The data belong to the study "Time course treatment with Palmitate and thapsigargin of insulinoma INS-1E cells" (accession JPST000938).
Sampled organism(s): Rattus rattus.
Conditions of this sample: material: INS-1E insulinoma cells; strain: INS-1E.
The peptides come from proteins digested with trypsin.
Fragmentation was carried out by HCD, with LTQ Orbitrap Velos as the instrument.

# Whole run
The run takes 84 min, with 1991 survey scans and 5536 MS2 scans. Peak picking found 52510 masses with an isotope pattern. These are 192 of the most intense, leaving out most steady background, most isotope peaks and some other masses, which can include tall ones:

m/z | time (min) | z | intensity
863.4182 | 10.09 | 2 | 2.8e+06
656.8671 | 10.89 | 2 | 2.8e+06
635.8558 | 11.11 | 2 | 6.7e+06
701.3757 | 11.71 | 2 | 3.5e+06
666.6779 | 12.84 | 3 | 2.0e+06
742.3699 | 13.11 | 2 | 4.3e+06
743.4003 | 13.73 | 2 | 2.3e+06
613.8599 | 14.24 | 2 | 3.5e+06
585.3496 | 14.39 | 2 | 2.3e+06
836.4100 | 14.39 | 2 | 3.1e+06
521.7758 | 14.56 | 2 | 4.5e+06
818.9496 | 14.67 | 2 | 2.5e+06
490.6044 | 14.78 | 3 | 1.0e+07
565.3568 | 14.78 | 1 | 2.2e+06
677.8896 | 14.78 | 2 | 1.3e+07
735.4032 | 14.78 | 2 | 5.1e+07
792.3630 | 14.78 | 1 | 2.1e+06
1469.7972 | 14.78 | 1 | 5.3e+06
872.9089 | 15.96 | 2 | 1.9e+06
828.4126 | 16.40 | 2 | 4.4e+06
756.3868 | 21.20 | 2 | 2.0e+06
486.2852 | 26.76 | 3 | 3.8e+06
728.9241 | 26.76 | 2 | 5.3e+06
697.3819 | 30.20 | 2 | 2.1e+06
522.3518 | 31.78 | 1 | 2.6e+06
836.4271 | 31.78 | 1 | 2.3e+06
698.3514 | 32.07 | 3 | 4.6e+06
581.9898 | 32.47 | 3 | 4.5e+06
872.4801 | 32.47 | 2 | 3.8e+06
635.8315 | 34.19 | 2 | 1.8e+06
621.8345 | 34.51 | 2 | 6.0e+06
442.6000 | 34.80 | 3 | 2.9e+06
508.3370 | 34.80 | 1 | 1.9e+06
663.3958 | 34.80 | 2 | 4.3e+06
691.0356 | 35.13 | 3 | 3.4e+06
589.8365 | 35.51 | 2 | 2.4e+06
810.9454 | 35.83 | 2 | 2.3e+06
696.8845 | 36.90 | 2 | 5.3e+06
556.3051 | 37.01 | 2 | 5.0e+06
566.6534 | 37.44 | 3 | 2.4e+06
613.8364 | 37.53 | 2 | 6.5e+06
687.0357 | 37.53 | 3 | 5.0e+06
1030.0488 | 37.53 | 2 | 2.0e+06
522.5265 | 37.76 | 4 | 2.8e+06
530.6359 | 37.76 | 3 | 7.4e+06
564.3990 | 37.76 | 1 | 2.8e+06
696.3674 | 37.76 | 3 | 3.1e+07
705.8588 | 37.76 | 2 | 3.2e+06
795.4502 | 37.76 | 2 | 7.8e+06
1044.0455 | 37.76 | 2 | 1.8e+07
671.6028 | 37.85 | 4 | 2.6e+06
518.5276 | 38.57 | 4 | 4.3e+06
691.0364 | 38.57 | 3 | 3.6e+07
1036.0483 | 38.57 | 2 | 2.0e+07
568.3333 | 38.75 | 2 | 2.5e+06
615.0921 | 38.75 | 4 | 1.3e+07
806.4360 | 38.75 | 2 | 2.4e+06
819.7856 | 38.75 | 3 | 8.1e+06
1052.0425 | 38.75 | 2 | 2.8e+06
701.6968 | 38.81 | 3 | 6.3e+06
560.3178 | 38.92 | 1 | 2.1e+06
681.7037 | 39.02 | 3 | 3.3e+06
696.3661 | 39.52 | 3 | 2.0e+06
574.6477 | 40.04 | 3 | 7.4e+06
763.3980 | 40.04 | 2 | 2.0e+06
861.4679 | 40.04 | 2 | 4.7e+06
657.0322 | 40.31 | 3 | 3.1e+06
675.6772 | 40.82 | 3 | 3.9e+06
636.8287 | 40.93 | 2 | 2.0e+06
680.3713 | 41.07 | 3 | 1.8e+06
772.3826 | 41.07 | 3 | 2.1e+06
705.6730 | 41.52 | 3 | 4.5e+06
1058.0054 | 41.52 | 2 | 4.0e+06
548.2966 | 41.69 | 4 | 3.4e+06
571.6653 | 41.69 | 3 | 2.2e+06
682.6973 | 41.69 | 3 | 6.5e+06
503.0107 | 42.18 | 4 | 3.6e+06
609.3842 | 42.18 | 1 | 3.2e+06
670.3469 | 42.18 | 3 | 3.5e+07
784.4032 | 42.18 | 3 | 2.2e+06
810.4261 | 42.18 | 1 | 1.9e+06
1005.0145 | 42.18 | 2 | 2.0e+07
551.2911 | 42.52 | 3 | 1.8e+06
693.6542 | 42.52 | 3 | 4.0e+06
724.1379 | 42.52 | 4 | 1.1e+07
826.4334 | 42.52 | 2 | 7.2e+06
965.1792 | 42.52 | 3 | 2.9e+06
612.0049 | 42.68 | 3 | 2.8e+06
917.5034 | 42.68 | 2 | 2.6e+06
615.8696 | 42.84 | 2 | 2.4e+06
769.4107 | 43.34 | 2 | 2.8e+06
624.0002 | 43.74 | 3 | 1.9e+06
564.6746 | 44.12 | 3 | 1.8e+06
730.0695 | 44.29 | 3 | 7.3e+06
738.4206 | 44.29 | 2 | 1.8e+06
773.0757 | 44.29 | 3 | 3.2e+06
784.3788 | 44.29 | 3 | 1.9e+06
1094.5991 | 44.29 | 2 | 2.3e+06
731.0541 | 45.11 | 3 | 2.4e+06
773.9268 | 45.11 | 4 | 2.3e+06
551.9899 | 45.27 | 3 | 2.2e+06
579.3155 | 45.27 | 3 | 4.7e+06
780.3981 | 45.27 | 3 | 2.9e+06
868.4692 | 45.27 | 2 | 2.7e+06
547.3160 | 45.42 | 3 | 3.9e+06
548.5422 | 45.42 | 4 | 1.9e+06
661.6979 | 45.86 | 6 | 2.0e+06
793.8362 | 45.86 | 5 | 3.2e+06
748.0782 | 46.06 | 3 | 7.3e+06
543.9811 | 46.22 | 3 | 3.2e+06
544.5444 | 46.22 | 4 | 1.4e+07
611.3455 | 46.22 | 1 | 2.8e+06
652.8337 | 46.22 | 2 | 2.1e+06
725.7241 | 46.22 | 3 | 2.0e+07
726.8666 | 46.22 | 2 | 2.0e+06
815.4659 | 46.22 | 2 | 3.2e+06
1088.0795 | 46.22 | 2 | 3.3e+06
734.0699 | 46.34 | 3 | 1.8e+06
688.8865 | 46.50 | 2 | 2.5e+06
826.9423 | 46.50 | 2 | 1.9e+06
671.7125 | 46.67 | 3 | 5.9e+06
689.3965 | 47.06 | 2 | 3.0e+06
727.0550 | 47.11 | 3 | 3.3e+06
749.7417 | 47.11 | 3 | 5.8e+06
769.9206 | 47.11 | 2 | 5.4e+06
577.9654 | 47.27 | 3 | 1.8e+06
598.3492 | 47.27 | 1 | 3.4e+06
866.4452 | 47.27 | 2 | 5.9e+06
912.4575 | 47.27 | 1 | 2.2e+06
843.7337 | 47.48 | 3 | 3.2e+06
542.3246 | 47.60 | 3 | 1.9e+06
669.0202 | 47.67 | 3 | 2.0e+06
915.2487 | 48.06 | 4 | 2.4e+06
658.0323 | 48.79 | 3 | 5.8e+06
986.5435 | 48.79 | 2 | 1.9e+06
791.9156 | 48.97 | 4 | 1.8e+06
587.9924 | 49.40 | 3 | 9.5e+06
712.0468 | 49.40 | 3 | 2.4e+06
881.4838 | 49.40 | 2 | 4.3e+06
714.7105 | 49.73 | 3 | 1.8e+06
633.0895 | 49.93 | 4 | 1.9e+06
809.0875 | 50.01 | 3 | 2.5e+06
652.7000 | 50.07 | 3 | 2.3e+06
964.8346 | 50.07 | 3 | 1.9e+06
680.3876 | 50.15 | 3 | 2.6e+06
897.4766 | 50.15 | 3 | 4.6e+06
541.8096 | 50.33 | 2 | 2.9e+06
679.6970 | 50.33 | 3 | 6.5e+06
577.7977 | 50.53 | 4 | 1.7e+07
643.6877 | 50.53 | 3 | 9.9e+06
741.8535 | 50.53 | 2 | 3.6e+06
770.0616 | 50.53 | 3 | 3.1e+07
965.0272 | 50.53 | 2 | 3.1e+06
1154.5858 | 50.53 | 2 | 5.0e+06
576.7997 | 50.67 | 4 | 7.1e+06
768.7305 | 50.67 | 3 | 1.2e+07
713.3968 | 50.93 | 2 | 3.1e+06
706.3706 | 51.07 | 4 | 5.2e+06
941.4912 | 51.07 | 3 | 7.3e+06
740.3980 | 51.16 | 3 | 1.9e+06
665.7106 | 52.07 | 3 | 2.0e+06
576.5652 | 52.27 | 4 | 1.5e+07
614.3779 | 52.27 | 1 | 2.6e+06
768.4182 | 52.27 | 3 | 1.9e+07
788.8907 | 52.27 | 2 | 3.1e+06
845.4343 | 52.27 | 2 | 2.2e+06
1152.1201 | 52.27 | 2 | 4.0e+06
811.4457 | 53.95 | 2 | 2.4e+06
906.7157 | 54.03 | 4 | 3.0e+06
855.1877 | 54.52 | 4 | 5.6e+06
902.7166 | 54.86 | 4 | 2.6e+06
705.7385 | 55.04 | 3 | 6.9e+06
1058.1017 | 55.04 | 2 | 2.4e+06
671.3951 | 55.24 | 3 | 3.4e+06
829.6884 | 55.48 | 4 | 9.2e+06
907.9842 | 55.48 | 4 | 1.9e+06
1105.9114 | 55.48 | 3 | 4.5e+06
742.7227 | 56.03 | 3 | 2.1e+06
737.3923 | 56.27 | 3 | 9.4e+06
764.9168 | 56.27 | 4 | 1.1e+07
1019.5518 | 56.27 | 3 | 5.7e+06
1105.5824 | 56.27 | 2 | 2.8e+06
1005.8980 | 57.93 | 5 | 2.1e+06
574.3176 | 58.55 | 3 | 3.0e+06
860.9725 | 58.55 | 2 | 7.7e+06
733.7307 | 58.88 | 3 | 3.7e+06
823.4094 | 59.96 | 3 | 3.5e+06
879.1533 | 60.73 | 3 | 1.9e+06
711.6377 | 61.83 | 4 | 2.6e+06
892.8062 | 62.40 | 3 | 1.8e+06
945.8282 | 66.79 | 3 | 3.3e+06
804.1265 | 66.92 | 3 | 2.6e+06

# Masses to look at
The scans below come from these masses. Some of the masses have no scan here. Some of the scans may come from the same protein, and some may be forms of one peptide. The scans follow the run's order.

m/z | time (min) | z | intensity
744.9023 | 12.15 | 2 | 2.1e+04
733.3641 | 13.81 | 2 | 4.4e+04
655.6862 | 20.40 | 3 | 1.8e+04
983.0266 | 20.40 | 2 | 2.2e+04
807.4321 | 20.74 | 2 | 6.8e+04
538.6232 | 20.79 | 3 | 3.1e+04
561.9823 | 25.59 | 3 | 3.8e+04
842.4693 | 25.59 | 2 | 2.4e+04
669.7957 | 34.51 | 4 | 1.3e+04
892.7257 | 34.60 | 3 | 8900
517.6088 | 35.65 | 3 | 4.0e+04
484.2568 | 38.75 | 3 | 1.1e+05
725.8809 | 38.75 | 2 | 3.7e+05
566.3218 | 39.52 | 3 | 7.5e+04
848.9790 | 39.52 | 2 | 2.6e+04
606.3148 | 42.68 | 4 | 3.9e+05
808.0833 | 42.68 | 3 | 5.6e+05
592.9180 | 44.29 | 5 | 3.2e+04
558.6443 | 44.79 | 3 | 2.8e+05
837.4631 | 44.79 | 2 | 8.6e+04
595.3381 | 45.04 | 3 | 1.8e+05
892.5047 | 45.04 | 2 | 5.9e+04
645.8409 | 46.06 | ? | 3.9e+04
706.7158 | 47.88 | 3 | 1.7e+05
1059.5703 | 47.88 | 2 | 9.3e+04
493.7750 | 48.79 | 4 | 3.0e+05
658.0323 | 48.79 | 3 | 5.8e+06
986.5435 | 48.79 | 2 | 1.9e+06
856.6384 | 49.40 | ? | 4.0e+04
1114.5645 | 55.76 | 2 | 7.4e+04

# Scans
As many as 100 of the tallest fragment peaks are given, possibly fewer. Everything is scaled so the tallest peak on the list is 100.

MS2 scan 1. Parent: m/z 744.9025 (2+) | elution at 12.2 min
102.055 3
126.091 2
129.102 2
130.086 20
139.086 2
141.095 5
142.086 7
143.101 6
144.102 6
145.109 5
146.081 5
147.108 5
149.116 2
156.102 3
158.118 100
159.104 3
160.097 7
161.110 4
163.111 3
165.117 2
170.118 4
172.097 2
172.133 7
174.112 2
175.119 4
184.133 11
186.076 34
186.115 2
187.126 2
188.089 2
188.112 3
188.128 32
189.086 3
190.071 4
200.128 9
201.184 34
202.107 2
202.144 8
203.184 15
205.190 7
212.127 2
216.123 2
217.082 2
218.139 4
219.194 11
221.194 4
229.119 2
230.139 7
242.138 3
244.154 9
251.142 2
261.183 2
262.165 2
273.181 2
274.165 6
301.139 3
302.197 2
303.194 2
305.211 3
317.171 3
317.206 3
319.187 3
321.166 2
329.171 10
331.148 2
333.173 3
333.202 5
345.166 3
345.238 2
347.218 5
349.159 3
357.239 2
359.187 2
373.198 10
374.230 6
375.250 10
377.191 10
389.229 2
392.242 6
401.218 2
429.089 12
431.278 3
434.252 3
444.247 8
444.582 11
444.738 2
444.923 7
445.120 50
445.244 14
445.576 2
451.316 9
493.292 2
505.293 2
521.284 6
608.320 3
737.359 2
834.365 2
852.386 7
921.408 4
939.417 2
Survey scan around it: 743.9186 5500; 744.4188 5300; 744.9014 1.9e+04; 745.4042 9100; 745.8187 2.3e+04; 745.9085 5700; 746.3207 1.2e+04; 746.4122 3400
Peptide: [iTRAQ8plex]-SESEDSVK[iTRAQ8plex]
P(correct): 0.90
Fragment annotation:
- 451.316: y1
- 392.242: b1
- 521.284: b2
- 608.320: b3
- 737.359: b4
- 852.386: b5
- 939.417: b6
- 921.408: b6-H2O
- 493.292: a2
- 102.055: E immonium
- 305.211: tag ion

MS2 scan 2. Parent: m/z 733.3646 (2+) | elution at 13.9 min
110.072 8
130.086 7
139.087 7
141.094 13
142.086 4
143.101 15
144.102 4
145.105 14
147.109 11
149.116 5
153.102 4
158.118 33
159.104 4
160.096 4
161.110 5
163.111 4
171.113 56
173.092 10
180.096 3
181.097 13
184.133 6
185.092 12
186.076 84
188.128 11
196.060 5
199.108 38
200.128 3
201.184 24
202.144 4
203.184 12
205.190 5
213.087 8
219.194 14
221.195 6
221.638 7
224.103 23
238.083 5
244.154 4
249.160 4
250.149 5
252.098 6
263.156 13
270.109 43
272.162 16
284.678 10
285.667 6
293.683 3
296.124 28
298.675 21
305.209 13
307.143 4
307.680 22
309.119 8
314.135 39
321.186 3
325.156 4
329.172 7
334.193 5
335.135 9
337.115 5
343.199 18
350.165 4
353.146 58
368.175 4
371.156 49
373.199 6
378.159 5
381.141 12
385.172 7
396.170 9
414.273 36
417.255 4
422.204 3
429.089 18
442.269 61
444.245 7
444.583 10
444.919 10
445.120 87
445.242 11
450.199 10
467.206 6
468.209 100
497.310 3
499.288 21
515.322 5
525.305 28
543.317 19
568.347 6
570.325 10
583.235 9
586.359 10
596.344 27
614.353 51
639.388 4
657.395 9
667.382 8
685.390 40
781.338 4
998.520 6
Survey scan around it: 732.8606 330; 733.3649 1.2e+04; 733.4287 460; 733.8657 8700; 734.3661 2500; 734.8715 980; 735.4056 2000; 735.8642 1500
Peptide: unidentified

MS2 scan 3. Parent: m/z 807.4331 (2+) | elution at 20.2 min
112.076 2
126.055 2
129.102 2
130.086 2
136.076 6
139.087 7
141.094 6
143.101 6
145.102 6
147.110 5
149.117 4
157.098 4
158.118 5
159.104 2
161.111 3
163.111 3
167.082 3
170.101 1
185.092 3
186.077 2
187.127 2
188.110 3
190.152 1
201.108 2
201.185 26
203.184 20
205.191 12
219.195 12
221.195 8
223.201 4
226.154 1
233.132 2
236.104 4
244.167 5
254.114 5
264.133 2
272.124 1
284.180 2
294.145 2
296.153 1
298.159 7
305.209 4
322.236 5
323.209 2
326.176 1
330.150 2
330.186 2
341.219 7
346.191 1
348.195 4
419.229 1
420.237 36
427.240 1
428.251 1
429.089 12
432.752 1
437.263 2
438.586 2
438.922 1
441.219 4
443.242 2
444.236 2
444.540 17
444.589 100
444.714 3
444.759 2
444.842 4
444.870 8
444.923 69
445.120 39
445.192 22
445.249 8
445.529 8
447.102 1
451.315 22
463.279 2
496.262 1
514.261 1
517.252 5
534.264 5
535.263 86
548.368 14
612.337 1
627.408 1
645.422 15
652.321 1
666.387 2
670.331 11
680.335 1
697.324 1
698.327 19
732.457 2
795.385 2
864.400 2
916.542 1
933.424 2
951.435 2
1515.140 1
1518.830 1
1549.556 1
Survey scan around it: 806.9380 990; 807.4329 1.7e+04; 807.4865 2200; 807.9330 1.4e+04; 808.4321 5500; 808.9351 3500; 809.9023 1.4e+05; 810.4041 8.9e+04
Peptide: [iTRAQ8plex]-DDYPSSPPK[iTRAQ8plex]
P(correct): 0.99
Fragment annotation:
- 451.315: y1
- 548.368: y2
- 645.422: y3
- 732.457: y4
- 916.542: y6
- 420.237: b1
- 535.263: b2
- 698.327: b3
- 795.385: b4
- 627.408: y3-H2O
- 517.252: b2-H2O
- 864.400: b5-H2O
- 951.435: b6-H2O
- 670.331: a3
- 254.114: internal-PSS-H2O
- 272.124: internal-PSS
- 136.076: Y immonium
- 305.209: tag ion

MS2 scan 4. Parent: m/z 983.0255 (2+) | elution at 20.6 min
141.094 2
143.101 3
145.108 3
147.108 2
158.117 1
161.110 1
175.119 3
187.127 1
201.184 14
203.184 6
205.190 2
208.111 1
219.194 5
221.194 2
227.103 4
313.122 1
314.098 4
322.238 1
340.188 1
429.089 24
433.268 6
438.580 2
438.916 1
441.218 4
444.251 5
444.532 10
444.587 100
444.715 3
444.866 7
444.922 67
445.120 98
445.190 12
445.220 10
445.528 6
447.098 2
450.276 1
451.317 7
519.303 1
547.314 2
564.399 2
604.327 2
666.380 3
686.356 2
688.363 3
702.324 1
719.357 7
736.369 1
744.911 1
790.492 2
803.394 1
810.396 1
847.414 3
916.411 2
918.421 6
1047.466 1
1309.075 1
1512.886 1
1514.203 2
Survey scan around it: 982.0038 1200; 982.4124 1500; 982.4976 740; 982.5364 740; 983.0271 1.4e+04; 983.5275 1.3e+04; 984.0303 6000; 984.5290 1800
Peptide: [iTRAQ8plex]-QNGDQAEQPELK[iTRAQ8plex]
P(correct): 0.90
Fragment annotation:
- 451.317: y1
- 564.399: y2
- 790.492: y4
- 433.268: b1
- 547.314: b2
- 604.327: b3
- 719.357: b4
- 847.414: b5
- 702.324: b4-NH3

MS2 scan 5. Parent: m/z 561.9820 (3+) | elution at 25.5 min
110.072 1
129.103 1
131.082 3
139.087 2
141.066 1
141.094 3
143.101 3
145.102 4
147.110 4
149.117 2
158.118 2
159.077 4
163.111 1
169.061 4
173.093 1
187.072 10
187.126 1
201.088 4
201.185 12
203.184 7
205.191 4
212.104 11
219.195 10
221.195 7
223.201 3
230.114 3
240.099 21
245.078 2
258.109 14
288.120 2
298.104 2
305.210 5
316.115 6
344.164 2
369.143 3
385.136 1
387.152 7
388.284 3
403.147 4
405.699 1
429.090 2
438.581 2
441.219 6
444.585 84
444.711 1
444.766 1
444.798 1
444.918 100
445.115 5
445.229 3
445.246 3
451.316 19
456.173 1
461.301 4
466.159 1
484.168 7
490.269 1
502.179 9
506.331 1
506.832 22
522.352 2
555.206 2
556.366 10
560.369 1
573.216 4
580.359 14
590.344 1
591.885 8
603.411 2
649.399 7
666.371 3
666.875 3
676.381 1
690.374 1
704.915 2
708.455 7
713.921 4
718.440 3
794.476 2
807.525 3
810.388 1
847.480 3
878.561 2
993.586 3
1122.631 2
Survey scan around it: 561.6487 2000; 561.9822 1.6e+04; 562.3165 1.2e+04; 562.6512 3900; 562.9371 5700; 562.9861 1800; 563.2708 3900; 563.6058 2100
Peptide: [Acetyl]-GSAEDAVK[iTRAQ8plex]EK[iTRAQ8plex]
P(correct): 0.99
Fragment annotation:
- 451.316: y1
- 580.359: y2
- 506.832: y3++
- 556.366: y4++
- 591.885: y5++
- 649.399: y6++
- 713.921: y7++
- 187.072: b2
- 258.109: b3
- 387.152: b4
- 502.179: b5
- 573.216: b6
- 704.915: y7-H2O++
- 169.061: b2-H2O
- 240.099: b3-H2O
- 369.143: b4-H2O
- 484.168: b5-H2O
- 555.206: b6-H2O
- 159.077: a2
- 230.114: a3
- 288.120: internal-SAE
- 298.104: internal-AED-H2O
- 316.115: internal-AED
- 403.147: internal-SAED
- 603.411: internal-AVK[iTRAQ8plex]
- 718.440: internal-DAVK[iTRAQ8plex]
- 305.210: tag ion

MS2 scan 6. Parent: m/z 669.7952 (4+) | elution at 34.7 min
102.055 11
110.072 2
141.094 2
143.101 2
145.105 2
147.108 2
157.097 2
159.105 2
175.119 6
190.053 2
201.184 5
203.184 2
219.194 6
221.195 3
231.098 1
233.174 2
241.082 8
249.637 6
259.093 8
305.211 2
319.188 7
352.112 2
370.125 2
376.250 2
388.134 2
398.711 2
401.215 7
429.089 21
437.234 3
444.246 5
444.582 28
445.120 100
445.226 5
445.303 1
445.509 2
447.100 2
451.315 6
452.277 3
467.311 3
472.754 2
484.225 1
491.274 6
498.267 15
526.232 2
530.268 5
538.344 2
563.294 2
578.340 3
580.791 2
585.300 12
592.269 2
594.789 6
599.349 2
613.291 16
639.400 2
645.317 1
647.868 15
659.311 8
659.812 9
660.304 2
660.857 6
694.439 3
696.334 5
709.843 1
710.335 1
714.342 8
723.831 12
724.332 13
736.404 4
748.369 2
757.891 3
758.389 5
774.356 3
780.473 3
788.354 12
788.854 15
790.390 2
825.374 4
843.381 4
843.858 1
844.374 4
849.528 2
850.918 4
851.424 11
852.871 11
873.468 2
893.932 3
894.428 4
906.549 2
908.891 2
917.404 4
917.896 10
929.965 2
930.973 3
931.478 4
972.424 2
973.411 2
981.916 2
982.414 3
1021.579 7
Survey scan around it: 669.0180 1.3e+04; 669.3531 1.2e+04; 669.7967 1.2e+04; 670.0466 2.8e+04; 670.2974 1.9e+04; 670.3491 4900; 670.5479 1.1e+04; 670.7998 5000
Peptide: [iTRAQ8plex]-FFHHADEEEEEEEESPPER
P(correct): 0.99
Fragment annotation:
- 175.119: y1
- 401.215: y3
- 498.267: y4
- 249.637: y4++
- 585.300: y5
- 714.342: y6
- 843.381: y7
- 972.424: y8
- 452.277: b1
- 599.349: b2
- 736.404: b3
- 873.468: b4
- 437.234: b4++
- 472.754: b5++
- 530.268: b6++
- 594.789: b7++
- 659.311: b8++
- 723.831: b9++
- 788.354: b10++
- 852.871: b11++
- 917.404: b12++
- 981.916: b13++
- 696.334: y6-H2O
- 825.374: y7-H2O
- 843.858: b11-H2O++
- 370.125: internal-EEE-H2O
- 388.134: internal-EEE
- 102.055: E immonium
- 110.072: H immonium
- 305.211: tag ion
- 659.812: b8++ M+1
- 660.304: b8++ M+2
- 724.332: b9++ M+1
- 788.854: b10++ M+1
- 982.414: b13++ M+1

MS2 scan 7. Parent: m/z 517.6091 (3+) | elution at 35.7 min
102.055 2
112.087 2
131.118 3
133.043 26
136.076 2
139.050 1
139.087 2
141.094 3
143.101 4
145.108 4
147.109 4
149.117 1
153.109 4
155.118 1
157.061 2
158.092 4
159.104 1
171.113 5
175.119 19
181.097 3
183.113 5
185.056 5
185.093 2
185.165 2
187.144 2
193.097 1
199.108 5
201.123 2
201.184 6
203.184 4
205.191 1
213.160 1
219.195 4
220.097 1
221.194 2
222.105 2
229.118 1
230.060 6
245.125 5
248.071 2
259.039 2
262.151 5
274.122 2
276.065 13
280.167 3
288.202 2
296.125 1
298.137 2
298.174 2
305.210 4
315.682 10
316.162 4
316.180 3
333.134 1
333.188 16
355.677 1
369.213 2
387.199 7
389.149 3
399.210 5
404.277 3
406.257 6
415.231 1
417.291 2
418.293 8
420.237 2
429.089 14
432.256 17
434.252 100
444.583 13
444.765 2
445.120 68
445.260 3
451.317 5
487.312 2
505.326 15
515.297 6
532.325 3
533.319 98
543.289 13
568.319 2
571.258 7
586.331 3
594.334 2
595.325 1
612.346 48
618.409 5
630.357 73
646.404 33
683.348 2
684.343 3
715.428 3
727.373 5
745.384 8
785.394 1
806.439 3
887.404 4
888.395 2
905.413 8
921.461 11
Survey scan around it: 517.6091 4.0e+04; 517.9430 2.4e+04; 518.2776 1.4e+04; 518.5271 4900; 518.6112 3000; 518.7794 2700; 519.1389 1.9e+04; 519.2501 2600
Peptide: [iTRAQ8plex]-EVLC[Carbamidomethyl]DPTVASR
P(correct): 0.99
Fragment annotation:
- 175.119: y1
- 262.151: y2
- 333.188: y3
- 432.256: y4
- 630.357: y6
- 315.682: y6++
- 745.384: y7
- 905.413: y8
- 434.252: b1
- 533.319: b2
- 646.404: b3
- 806.439: b4
- 921.461: b5
- 158.092: y1-NH3
- 245.125: y2-NH3
- 316.162: y3-NH3
- 415.231: y4-NH3
- 612.346: y6-H2O
- 727.373: y7-H2O
- 887.404: y8-H2O
- 888.395: y8-NH3
- 406.257: a1
- 505.326: a2
- 618.409: a3
- 171.113: internal-VA
- 181.097: internal-PT-H2O
- 183.113: internal-TV-H2O
- 185.165: internal-VL-CO
- 199.108: internal-PT
- 201.123: internal-TV
- 213.160: internal-VL
- 248.071: internal-C[Carbamidomethyl]D-CO
- 274.122: internal-LC[Carbamidomethyl]
- 276.065: internal-C[Carbamidomethyl]D
- 280.167: internal-PTV-H2O
- 298.174: internal-PTV
- 369.213: internal-PTVA
- 389.149: internal-LC[Carbamidomethyl]D
- 102.055: E immonium
- 112.087: R-NH3 immonium
- 133.043: C(cam) immonium
- 305.210: tag ion
- 316.180: y6++ M+1

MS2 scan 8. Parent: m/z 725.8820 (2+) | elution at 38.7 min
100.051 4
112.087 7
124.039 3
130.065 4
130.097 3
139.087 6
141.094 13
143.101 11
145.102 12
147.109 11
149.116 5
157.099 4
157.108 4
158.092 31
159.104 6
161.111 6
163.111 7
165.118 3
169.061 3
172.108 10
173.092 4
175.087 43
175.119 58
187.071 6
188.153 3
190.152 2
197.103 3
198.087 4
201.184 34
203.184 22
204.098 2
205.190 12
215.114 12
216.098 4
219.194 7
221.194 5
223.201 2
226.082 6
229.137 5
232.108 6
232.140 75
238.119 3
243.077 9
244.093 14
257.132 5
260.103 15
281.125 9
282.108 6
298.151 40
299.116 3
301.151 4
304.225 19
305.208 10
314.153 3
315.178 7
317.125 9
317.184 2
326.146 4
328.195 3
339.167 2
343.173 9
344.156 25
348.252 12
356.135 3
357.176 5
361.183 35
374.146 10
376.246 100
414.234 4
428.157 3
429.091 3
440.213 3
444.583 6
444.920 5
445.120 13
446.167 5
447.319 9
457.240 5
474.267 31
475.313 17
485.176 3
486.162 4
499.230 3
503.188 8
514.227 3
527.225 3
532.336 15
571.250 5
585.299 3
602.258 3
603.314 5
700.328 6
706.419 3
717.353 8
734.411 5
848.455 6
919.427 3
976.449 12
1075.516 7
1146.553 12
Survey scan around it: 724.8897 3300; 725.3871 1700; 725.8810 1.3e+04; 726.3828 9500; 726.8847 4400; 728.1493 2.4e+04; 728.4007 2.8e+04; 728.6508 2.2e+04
Peptide: [iTRAQ8plex]-AVGW[Oxidation]NELEGR
P(correct): 0.90
Fragment annotation:
- 175.119: y1
- 232.140: y2
- 361.183: y3
- 474.267: y4
- 603.314: y5
- 717.353: y6
- 919.427: y7
- 976.449: y8
- 1075.516: y9
- 376.246: b1
- 532.336: b3
- 734.411: b4
- 848.455: b5
- 157.108: y1-H2O
- 158.092: y1-NH3
- 215.114: y2-NH3
- 343.173: y3-H2O
- 344.156: y3-NH3
- 457.240: y4-NH3
- 585.299: y5-H2O
- 700.328: y6-NH3
- 348.252: a1
- 447.319: a2
- 706.419: a4
- 157.099: internal-VG
- 169.061: internal-EG-H2O
- 187.071: internal-EG
- 216.098: internal-NE-CO
- 226.082: internal-NE-H2O
- 232.108: internal-GW[Oxidation]-CO
- 244.093: internal-NE
- 260.103: internal-GW[Oxidation]
- 317.125: internal-W[Oxidation]N
- 339.167: internal-NEL-H2O
- 357.176: internal-NEL
- 374.146: internal-GW[Oxidation]N
- 428.157: internal-W[Oxidation]NE-H2O
- 446.167: internal-W[Oxidation]NE
- 503.188: internal-GW[Oxidation]NE
- 112.087: R-NH3 immonium
- 305.208: tag ion

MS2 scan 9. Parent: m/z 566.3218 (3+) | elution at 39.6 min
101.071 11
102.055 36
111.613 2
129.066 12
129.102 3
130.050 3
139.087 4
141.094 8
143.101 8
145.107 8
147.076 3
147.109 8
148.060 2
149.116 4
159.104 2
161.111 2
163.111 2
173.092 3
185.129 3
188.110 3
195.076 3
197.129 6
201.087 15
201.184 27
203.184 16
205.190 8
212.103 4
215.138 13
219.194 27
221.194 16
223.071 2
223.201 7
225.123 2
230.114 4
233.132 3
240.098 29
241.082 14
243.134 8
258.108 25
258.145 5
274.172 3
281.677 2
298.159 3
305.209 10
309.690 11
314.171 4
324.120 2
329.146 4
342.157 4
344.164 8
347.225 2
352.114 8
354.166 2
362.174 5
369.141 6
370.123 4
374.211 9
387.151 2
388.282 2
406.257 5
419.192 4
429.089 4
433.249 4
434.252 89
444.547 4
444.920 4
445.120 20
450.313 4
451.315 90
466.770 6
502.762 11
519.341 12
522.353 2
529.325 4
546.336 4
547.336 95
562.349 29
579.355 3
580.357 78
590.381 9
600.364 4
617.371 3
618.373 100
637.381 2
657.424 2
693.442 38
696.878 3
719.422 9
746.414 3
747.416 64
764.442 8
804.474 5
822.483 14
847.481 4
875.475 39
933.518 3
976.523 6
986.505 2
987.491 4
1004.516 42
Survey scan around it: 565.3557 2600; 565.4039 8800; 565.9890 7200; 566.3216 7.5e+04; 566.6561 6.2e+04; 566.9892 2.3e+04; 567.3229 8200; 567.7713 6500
Peptide: [iTRAQ8plex]-ELAEQELEK[iTRAQ8plex]
P(correct): 0.99
Fragment annotation:
- 451.315: y1
- 580.357: y2
- 693.442: y3
- 347.225: y3++
- 822.483: y4
- 434.252: b1
- 547.336: b2
- 618.373: b3
- 747.416: b4
- 875.475: b5
- 1004.516: b6
- 562.349: y2-H2O
- 281.677: y2-H2O++
- 804.474: y4-H2O
- 933.518: y5-NH3
- 466.770: y5-H2O++
- 529.325: b2-H2O
- 600.364: b3-H2O
- 986.505: b6-H2O
- 987.491: b6-NH3
- 406.257: a1
- 519.341: a2
- 590.381: a3
- 719.422: a4
- 847.481: a5
- 976.523: a6
- 173.092: internal-AE-CO
- 185.129: internal-LA
- 201.087: internal-AE
- 215.138: internal-EL-CO
- 225.123: internal-EL-H2O
- 230.114: internal-EQ-CO
- 240.098: internal-EQ-H2O
- 243.134: internal-EL
- 258.108: internal-EQ
- 314.171: internal-LAE
- 329.146: internal-AEQ
- 369.141: internal-EQE-H2O
- 387.151: internal-EQE
- 101.071: Q immonium
- 102.055: E immonium
- 305.209: tag ion

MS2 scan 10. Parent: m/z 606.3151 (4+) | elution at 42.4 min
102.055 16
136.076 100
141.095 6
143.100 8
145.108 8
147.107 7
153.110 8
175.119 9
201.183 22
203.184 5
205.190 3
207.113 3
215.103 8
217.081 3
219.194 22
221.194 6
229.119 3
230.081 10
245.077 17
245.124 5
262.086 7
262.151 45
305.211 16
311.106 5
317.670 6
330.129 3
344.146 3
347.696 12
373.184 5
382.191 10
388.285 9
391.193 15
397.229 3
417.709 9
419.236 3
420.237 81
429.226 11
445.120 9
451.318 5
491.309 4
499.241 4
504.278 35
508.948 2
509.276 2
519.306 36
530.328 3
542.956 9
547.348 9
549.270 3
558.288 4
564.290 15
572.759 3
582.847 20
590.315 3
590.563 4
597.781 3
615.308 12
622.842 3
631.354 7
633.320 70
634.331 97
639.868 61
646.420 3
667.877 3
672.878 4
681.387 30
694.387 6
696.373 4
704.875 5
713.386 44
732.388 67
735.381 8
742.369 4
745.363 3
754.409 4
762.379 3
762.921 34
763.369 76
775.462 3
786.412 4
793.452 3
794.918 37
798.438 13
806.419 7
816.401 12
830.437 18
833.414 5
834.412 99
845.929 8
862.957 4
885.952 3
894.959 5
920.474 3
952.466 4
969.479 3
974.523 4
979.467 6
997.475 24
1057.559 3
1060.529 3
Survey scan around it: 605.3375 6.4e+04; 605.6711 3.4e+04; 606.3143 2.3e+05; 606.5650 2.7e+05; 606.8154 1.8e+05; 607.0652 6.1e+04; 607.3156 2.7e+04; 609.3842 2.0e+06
Peptide: [iTRAQ8plex]-DVDEAYM[Oxidation]NK[iTRAQ8plex]VELESR
P(correct): 0.99
Fragment annotation:
- 175.119: y1
- 262.151: y2
- 391.193: y3
- 504.278: y4
- 633.320: y5
- 732.388: y6
- 582.847: y7++
- 639.868: y8++
- 713.386: y9++
- 794.918: y10++
- 830.437: y11++
- 894.959: y12++
- 952.466: y13++
- 420.237: b1
- 519.306: b2
- 634.331: b3
- 763.369: b4
- 834.412: b5
- 997.475: b6
- 845.929: b9++
- 245.124: y2-NH3
- 373.184: y3-H2O
- 615.308: y5-H2O
- 631.354: y8-NH3++
- 681.387: y9-CH4SO++
- 704.875: y9-NH3++
- 762.921: y10-CH4SO++
- 786.412: y10-NH3++
- 798.438: y11-CH4SO++
- 862.957: y12-CH4SO++
- 885.952: y12-H2O++
- 920.474: y13-CH4SO++
- 745.363: b4-H2O
- 816.401: b5-H2O
- 979.467: b6-H2O
- 491.309: a2
- 735.381: a4
- 806.419: a5
- 969.479: a6
- 590.315: prec-CH4SO++++
- 215.103: internal-VD
- 217.081: internal-ES
- 229.119: internal-VE
- 245.077: internal-DE
- 262.086: internal-M[Oxidation]N
- 311.106: internal-YM[Oxidation]
- 344.146: internal-VDE
- 547.348: internal-NK[iTRAQ8plex]
- 646.420: internal-NK[iTRAQ8plex]V
- 694.387: internal-M[Oxidation]NK[iTRAQ8plex]
- 775.462: internal-NK[iTRAQ8plex]VE
- 793.452: internal-M[Oxidation]NK[iTRAQ8plex]V
- 102.055: E immonium
- 136.076: Y immonium
- 305.211: tag ion
- 590.563: prec-CH4SO++++ M+1

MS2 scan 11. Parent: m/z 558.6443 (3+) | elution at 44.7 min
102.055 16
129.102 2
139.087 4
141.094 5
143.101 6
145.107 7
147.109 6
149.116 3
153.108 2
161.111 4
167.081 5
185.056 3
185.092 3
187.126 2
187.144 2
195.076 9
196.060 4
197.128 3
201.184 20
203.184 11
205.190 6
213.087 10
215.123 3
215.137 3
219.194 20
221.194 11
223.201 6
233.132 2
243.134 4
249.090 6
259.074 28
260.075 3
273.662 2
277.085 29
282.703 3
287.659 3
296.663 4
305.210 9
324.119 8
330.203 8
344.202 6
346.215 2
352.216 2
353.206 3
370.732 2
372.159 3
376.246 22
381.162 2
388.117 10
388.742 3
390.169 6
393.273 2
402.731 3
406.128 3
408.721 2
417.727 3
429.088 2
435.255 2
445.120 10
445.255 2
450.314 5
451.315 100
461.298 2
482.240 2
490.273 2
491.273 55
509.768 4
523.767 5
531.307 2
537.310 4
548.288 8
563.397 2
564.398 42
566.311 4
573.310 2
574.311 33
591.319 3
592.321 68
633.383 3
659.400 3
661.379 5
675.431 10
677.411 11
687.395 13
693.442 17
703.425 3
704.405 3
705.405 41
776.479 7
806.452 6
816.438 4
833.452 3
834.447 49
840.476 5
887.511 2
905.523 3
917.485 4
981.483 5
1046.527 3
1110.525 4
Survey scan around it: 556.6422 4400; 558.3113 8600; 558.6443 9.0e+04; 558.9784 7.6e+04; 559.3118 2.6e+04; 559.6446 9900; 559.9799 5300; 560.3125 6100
Peptide: [iTRAQ8plex]-ADTLEM[Oxidation]ELK[iTRAQ8plex]
P(correct): 0.99
Fragment annotation:
- 451.315: y1
- 564.398: y2
- 282.703: y2++
- 693.442: y3
- 840.476: y4
- 376.246: b1
- 491.273: b2
- 592.321: b3
- 705.405: b4
- 834.447: b5
- 981.483: b6
- 1110.525: b7
- 675.431: y3-H2O
- 776.479: y4-CH4SO
- 905.523: y5-CH4SO
- 574.311: b3-H2O
- 687.395: b4-H2O
- 816.438: b5-H2O
- 917.485: b6-CH4SO
- 1046.527: b7-CH4SO
- 677.411: a4
- 806.452: a5
- 537.310: prec-CH4SO+++
- 187.144: internal-TL-CO
- 197.128: internal-TL-H2O
- 215.137: internal-TL
- 243.134: internal-LE
- 249.090: internal-EM[Oxidation]-CO
- 259.074: internal-EM[Oxidation]-H2O
- 277.085: internal-EM[Oxidation]
- 372.159: internal-LEM[Oxidation]-H2O
- 388.117: internal-EM[Oxidation]E-H2O
- 390.169: internal-LEM[Oxidation]
- 406.128: internal-EM[Oxidation]E
- 102.055: E immonium
- 305.210: tag ion
- 260.075: internal-EM[Oxidation]-H2O M+1

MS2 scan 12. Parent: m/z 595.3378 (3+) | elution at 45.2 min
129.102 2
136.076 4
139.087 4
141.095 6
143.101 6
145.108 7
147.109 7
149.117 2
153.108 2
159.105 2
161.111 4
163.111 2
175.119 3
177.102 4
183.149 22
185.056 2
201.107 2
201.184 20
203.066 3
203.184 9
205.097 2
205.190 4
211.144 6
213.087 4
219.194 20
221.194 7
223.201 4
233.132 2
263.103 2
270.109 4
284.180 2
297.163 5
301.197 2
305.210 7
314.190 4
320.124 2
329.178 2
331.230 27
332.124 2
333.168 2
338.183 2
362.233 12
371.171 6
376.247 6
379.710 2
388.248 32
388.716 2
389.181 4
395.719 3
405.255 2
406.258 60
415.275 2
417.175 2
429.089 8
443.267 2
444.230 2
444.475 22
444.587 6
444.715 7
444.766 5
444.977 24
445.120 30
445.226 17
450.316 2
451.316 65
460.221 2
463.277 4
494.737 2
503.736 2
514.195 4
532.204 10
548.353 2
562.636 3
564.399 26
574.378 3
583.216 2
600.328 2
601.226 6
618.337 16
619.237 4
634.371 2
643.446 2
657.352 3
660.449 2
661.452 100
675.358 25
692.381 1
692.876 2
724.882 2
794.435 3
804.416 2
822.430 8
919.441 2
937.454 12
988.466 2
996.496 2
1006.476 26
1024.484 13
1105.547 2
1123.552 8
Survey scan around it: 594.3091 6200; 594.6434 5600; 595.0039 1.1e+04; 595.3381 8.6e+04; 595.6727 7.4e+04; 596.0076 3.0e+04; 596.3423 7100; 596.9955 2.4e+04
Peptide: [iTRAQ8plex]-TPDGFDSVPLK[iTRAQ8plex]
P(correct): 0.99
Fragment annotation:
- 451.316: y1
- 564.399: y2
- 661.452: y3
- 331.230: y3++
- 406.258: b1
- 618.337: b3
- 675.358: b4
- 822.430: b5
- 937.454: b6
- 1024.484: b7
- 1123.552: b8
- 643.446: y3-H2O
- 415.275: y5-H2O++
- 600.328: b3-H2O
- 657.352: b4-H2O
- 804.416: b5-H2O
- 919.441: b6-H2O
- 1006.476: b7-H2O
- 1105.547: b8-H2O
- 794.435: a5
- 996.496: a7
- 177.102: internal-GF-CO
- 183.149: internal-PL-CO
- 185.056: internal-DS-H2O
- 203.066: internal-DS
- 205.097: internal-GF
- 211.144: internal-PL
- 213.087: internal-PD
- 263.103: internal-FD
- 270.109: internal-PDG
- 320.124: internal-DGF
- 417.175: internal-PDGF
- 532.204: internal-PDGFD
- 619.237: internal-PDGFDS
- 305.210: tag ion

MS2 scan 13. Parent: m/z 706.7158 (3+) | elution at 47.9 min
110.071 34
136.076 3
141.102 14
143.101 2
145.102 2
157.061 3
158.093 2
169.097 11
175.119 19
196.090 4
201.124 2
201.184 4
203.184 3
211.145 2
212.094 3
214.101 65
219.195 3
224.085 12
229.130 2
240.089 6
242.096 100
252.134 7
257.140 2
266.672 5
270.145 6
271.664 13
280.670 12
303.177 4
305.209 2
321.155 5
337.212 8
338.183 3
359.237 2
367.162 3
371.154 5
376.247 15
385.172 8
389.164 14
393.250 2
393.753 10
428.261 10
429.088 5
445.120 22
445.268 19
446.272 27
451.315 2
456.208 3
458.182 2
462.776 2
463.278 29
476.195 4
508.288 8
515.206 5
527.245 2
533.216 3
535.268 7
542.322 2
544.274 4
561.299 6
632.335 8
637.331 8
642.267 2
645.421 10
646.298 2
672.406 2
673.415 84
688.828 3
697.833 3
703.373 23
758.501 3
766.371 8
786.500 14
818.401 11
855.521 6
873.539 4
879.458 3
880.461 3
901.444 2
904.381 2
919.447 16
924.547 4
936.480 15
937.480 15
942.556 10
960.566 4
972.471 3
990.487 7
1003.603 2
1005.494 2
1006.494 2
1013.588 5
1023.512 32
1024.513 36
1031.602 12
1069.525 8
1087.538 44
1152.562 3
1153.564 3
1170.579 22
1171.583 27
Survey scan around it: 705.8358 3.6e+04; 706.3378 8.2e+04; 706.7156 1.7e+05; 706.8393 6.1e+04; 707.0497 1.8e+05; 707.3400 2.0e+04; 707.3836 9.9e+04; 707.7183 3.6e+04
Peptide: [iTRAQ8plex]-ASPLLSSAPATDAADSIAR
P(correct): 0.99
Fragment annotation:
- 175.119: y1
- 359.237: y3
- 446.272: y4
- 561.299: y5
- 632.335: y6
- 703.373: y7
- 818.401: y8
- 919.447: y9
- 990.487: y10
- 1087.538: y11
- 544.274: y11++
- 376.247: b1
- 463.278: b2
- 673.415: b4
- 786.500: b5
- 873.539: b6
- 960.566: b7
- 1031.602: b8
- 158.093: y1-NH3
- 229.130: y2-NH3
- 428.261: y4-H2O
- 901.444: y9-H2O
- 972.471: y10-H2O
- 1069.525: y11-H2O
- 535.268: y11-H2O++
- 445.268: b2-H2O
- 542.322: b3-H2O
- 855.521: b6-H2O
- 942.556: b7-H2O
- 1013.588: b8-H2O
- 645.421: a4
- 758.501: a5
- 1003.603: a8
- 252.134: internal-PAT-H2O
- 270.145: internal-PAT
- 385.172: internal-PATD
- 456.208: internal-PATDA
- 527.245: internal-PATDAA
- 305.209: tag ion

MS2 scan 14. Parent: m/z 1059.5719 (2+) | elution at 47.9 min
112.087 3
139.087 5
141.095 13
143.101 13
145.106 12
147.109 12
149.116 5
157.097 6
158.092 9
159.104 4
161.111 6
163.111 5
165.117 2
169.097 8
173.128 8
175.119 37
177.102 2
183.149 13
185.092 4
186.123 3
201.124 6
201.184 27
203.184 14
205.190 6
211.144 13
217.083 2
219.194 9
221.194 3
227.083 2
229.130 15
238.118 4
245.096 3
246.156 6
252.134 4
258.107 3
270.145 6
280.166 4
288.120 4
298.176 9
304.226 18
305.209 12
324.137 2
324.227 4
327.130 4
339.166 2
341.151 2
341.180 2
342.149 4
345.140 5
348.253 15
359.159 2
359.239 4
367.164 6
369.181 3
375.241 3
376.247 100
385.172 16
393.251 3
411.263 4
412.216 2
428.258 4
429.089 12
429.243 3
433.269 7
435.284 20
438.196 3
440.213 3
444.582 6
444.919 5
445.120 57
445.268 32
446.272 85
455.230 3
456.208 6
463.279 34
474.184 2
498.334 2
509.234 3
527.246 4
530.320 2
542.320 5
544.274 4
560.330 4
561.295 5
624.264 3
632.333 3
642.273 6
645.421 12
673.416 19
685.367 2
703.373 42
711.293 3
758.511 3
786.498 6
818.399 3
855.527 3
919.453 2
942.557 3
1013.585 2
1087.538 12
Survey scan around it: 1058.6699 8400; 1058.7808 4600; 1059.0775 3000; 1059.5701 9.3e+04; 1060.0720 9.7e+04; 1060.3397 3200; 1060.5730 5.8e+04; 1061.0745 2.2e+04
The same neutral mass as scan 13, in a different charge state and at about the same time. The peaks in common include that scan's y4, y5, y6, y7, y8, y9, y11 and y11++.
Peptide: [iTRAQ8plex]-ASPLLSSAPATDAADSIAR
P(correct): 0.99
Fragment annotation:
- 175.119: y1
- 246.156: y2
- 359.239: y3
- 446.272: y4
- 561.295: y5
- 632.333: y6
- 703.373: y7
- 818.399: y8
- 919.453: y9
- 1087.538: y11
- 544.274: y11++
- 376.247: b1
- 463.279: b2
- 560.330: b3
- 673.416: b4
- 786.498: b5
- 158.092: y1-NH3
- 229.130: y2-NH3
- 428.258: y4-H2O
- 429.243: y4-NH3
- 685.367: y7-H2O
- 445.268: b2-H2O
- 542.320: b3-H2O
- 855.527: b6-H2O
- 942.557: b7-H2O
- 1013.585: b8-H2O
- 348.253: a1
- 435.284: a2
- 645.421: a4
- 758.511: a5
- 157.097: internal-SP-CO
- 169.097: internal-AP
- 173.128: internal-LS-CO
- 183.149: internal-PL-CO
- 185.092: internal-SP
- 201.124: internal-LS
- 211.144: internal-PL
- 217.083: internal-TD
- 252.134: internal-PAT-H2O
- 258.107: internal-DAA
- 270.145: internal-PAT
- 280.166: internal-SPL-H2O
- 288.120: internal-ATD
- 298.176: internal-SPL
- 324.227: internal-PLL
- 341.180: internal-APAT
- 345.140: internal-AADS
- 359.159: internal-ATDA
- 385.172: internal-PATD
- 411.263: internal-SPLL
- 456.208: internal-PATDA
- 527.246: internal-PATDAA
- 112.087: R-NH3 immonium
- 305.209: tag ion

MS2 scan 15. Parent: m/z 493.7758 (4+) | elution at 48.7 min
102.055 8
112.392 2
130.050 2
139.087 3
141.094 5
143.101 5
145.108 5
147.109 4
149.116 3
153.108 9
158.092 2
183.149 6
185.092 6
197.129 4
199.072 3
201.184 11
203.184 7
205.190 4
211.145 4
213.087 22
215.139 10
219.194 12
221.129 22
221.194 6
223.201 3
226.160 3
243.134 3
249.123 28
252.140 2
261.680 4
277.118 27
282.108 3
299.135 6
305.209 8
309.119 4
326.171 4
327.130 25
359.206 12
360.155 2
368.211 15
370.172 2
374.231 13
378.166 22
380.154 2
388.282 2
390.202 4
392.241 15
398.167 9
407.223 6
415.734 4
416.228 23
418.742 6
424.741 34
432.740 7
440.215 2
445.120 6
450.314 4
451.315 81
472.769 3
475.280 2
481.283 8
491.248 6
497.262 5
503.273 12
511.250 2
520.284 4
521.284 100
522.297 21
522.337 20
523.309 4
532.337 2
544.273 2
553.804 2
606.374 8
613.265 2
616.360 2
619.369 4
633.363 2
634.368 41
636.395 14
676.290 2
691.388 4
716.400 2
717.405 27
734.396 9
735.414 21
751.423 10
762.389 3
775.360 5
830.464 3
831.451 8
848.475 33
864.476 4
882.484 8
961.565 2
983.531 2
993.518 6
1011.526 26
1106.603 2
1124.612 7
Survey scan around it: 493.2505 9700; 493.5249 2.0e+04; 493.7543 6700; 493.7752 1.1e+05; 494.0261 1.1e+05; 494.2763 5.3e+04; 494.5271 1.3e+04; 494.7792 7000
Peptide: [iTRAQ8plex]-SEITFELPDNAK[iTRAQ8plex]
P(correct): 0.99
Fragment annotation:
- 451.315: y1
- 226.160: y1++
- 261.680: y2++
- 636.395: y3
- 751.423: y4
- 848.475: y5
- 424.741: y5++
- 961.565: y6
- 481.283: y6++
- 392.241: b1
- 521.284: b2
- 634.368: b3
- 735.414: b4
- 882.484: b5
- 1011.526: b6
- 1124.612: b7
- 619.369: y3-NH3
- 734.396: y4-NH3
- 830.464: y5-H2O
- 831.451: y5-NH3
- 415.734: y5-H2O++
- 416.228: y5-NH3++
- 472.769: y6-NH3++
- 503.273: b2-H2O
- 616.360: b3-H2O
- 717.405: b4-H2O
- 864.476: b5-H2O
- 993.518: b6-H2O
- 1106.603: b7-H2O
- 606.374: a3
- 983.531: a6
- 183.149: internal-LP-CO
- 185.092: internal-PD-CO
- 197.129: internal-IT-H2O
- 211.145: internal-LP
- 213.087: internal-PD
- 215.139: internal-IT
- 221.129: internal-TF-CO
- 243.134: internal-EI
- 249.123: internal-TF
- 277.118: internal-FE
- 326.171: internal-LPD
- 327.130: internal-PDN
- 360.155: internal-TFE-H2O
- 378.166: internal-TFE
- 390.202: internal-FEL
- 398.167: internal-PDNA
- 440.215: internal-LPDN
- 491.248: internal-EITF
- 102.055: E immonium
- 305.209: tag ion

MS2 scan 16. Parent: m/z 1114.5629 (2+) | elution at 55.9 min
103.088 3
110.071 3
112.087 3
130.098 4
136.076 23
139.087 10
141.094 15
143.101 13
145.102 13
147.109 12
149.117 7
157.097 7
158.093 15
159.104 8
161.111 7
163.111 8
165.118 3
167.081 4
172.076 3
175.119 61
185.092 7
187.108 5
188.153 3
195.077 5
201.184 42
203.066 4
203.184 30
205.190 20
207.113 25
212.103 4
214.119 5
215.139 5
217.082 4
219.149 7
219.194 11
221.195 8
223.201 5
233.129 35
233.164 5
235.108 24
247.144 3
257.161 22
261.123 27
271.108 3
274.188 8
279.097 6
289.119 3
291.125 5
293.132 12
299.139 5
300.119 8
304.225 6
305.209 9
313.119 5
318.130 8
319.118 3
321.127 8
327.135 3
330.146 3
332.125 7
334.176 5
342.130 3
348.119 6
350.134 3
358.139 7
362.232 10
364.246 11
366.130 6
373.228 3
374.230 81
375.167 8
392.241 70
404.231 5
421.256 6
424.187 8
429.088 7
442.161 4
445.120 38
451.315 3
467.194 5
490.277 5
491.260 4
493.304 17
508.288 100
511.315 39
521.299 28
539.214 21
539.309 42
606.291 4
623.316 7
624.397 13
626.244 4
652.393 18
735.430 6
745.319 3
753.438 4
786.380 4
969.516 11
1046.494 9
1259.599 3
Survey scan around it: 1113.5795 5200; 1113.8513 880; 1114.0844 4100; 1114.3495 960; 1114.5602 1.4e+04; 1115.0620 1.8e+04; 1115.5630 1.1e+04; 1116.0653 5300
Peptide: [iTRAQ8plex]-SFITTDVNPYYDSFVR
P(correct): 0.99
Fragment annotation:
- 175.119: y1
- 274.188: y2
- 421.256: y3
- 508.288: y4
- 623.316: y5
- 786.380: y6
- 1046.494: y8
- 1259.599: y10
- 392.241: b1
- 539.309: b2
- 652.393: b3
- 753.438: b4
- 969.516: b6
- 158.093: y1-NH3
- 257.161: y2-NH3
- 404.231: y3-NH3
- 490.277: y4-H2O
- 491.260: y4-NH3
- 606.291: y5-NH3
- 521.299: b2-H2O
- 735.430: b4-H2O
- 364.246: a1
- 511.315: a2
- 624.397: a3
- 203.066: internal-DS
- 207.113: internal-SF-CO
- 212.103: internal-NP
- 214.119: internal-VN
- 215.139: internal-IT
- 217.082: internal-TD
- 219.149: internal-FV-CO
- 233.129: internal-PY-CO
- 235.108: internal-SF
- 247.144: internal-FV
- 261.123: internal-PY
- 279.097: internal-YD
- 299.139: internal-YY-CO
- 300.119: internal-TTD-H2O
- 318.130: internal-TTD
- 327.135: internal-YY
- 332.125: internal-DSF-H2O
- 334.176: internal-SFV
- 348.119: internal-YDS-H2O
- 350.134: internal-DSF
- 366.130: internal-YDS
- 375.167: internal-NPY
- 424.187: internal-PYY
- 442.161: internal-YYD
- 539.214: internal-PYYD
- 626.244: internal-PYYDS
- 112.087: R-NH3 immonium
- 136.076: Y immonium
- 305.209: tag ion

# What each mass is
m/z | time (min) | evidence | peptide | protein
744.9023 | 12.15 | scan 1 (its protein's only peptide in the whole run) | [iTRAQ8plex]-SESEDSVK[iTRAQ8plex] | Scn3a (rests on one peptide)
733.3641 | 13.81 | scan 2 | unknown | -
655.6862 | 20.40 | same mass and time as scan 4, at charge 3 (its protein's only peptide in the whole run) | [iTRAQ8plex]-QNGDQAEQPELK[iTRAQ8plex] | Foxk2 (rests on one peptide)
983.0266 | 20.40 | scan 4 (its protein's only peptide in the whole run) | [iTRAQ8plex]-QNGDQAEQPELK[iTRAQ8plex] | Foxk2 (rests on one peptide)
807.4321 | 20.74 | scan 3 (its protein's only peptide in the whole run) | [iTRAQ8plex]-DDYPSSPPK[iTRAQ8plex] | Ube2i (rests on one peptide)
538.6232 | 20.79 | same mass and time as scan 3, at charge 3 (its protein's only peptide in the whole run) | [iTRAQ8plex]-DDYPSSPPK[iTRAQ8plex] | Ube2i (rests on one peptide)
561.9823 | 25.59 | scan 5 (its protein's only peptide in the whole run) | [Acetyl]-GSAEDAVK[iTRAQ8plex]EK[iTRAQ8plex] | Sgsm2 (rests on one peptide)
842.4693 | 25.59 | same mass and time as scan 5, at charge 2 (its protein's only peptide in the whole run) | [Acetyl]-GSAEDAVK[iTRAQ8plex]EK[iTRAQ8plex] | Sgsm2 (rests on one peptide)
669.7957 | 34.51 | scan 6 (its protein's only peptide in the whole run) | [iTRAQ8plex]-FFHHADEEEEEEEESPPER | Ppip5k2 (rests on one peptide)
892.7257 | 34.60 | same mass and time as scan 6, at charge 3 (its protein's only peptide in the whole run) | [iTRAQ8plex]-FFHHADEEEEEEEESPPER | Ppip5k2 (rests on one peptide)
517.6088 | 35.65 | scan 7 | [iTRAQ8plex]-EVLC[Carbamidomethyl]DPTVASR | Pelo
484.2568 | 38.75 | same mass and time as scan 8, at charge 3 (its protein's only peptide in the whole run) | [iTRAQ8plex]-AVGW[Oxidation]NELEGR | Pcbd1 (rests on one peptide)
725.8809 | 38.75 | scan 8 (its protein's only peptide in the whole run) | [iTRAQ8plex]-AVGW[Oxidation]NELEGR | Pcbd1 (rests on one peptide)
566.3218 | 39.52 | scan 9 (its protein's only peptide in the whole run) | [iTRAQ8plex]-ELAEQELEK[iTRAQ8plex] | Plec (rests on one peptide)
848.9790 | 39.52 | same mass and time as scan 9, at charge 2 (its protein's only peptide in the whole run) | [iTRAQ8plex]-ELAEQELEK[iTRAQ8plex] | Plec (rests on one peptide)
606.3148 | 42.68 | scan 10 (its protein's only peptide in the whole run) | [iTRAQ8plex]-DVDEAYM[Oxidation]NK[iTRAQ8plex]VELESR | Krt8 (or a close relative) (rests on one peptide)
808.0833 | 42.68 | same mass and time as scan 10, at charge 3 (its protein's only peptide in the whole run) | [iTRAQ8plex]-DVDEAYM[Oxidation]NK[iTRAQ8plex]VELESR | Krt8 (or a close relative) (rests on one peptide)
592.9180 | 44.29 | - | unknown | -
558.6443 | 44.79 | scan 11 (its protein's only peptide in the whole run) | [iTRAQ8plex]-ADTLEM[Oxidation]ELK[iTRAQ8plex] | Mad1l1 (rests on one peptide)
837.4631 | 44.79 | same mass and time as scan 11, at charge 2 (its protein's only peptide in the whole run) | [iTRAQ8plex]-ADTLEM[Oxidation]ELK[iTRAQ8plex] | Mad1l1 (rests on one peptide)
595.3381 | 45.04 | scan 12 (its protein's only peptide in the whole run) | [iTRAQ8plex]-TPDGFDSVPLK[iTRAQ8plex] | Elapor1 (rests on one peptide)
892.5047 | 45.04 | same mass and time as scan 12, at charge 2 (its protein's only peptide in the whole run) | [iTRAQ8plex]-TPDGFDSVPLK[iTRAQ8plex] | Elapor1 (rests on one peptide)
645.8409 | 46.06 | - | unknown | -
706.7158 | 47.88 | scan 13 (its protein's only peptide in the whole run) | [iTRAQ8plex]-ASPLLSSAPATDAADSIAR | Lrch3 (rests on one peptide)
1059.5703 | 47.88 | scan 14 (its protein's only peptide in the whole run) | [iTRAQ8plex]-ASPLLSSAPATDAADSIAR | Lrch3 (rests on one peptide)
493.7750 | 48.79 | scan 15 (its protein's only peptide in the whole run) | [iTRAQ8plex]-SEITFELPDNAK[iTRAQ8plex] | Tmed7 (rests on one peptide)
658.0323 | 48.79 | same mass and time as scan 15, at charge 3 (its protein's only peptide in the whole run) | [iTRAQ8plex]-SEITFELPDNAK[iTRAQ8plex] | Tmed7 (rests on one peptide)
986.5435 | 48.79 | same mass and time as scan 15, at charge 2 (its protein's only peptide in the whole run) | [iTRAQ8plex]-SEITFELPDNAK[iTRAQ8plex] | Tmed7 (rests on one peptide)
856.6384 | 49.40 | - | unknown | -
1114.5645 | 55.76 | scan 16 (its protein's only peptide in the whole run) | [iTRAQ8plex]-SFITTDVNPYYDSFVR | Lars1 (rests on one peptide)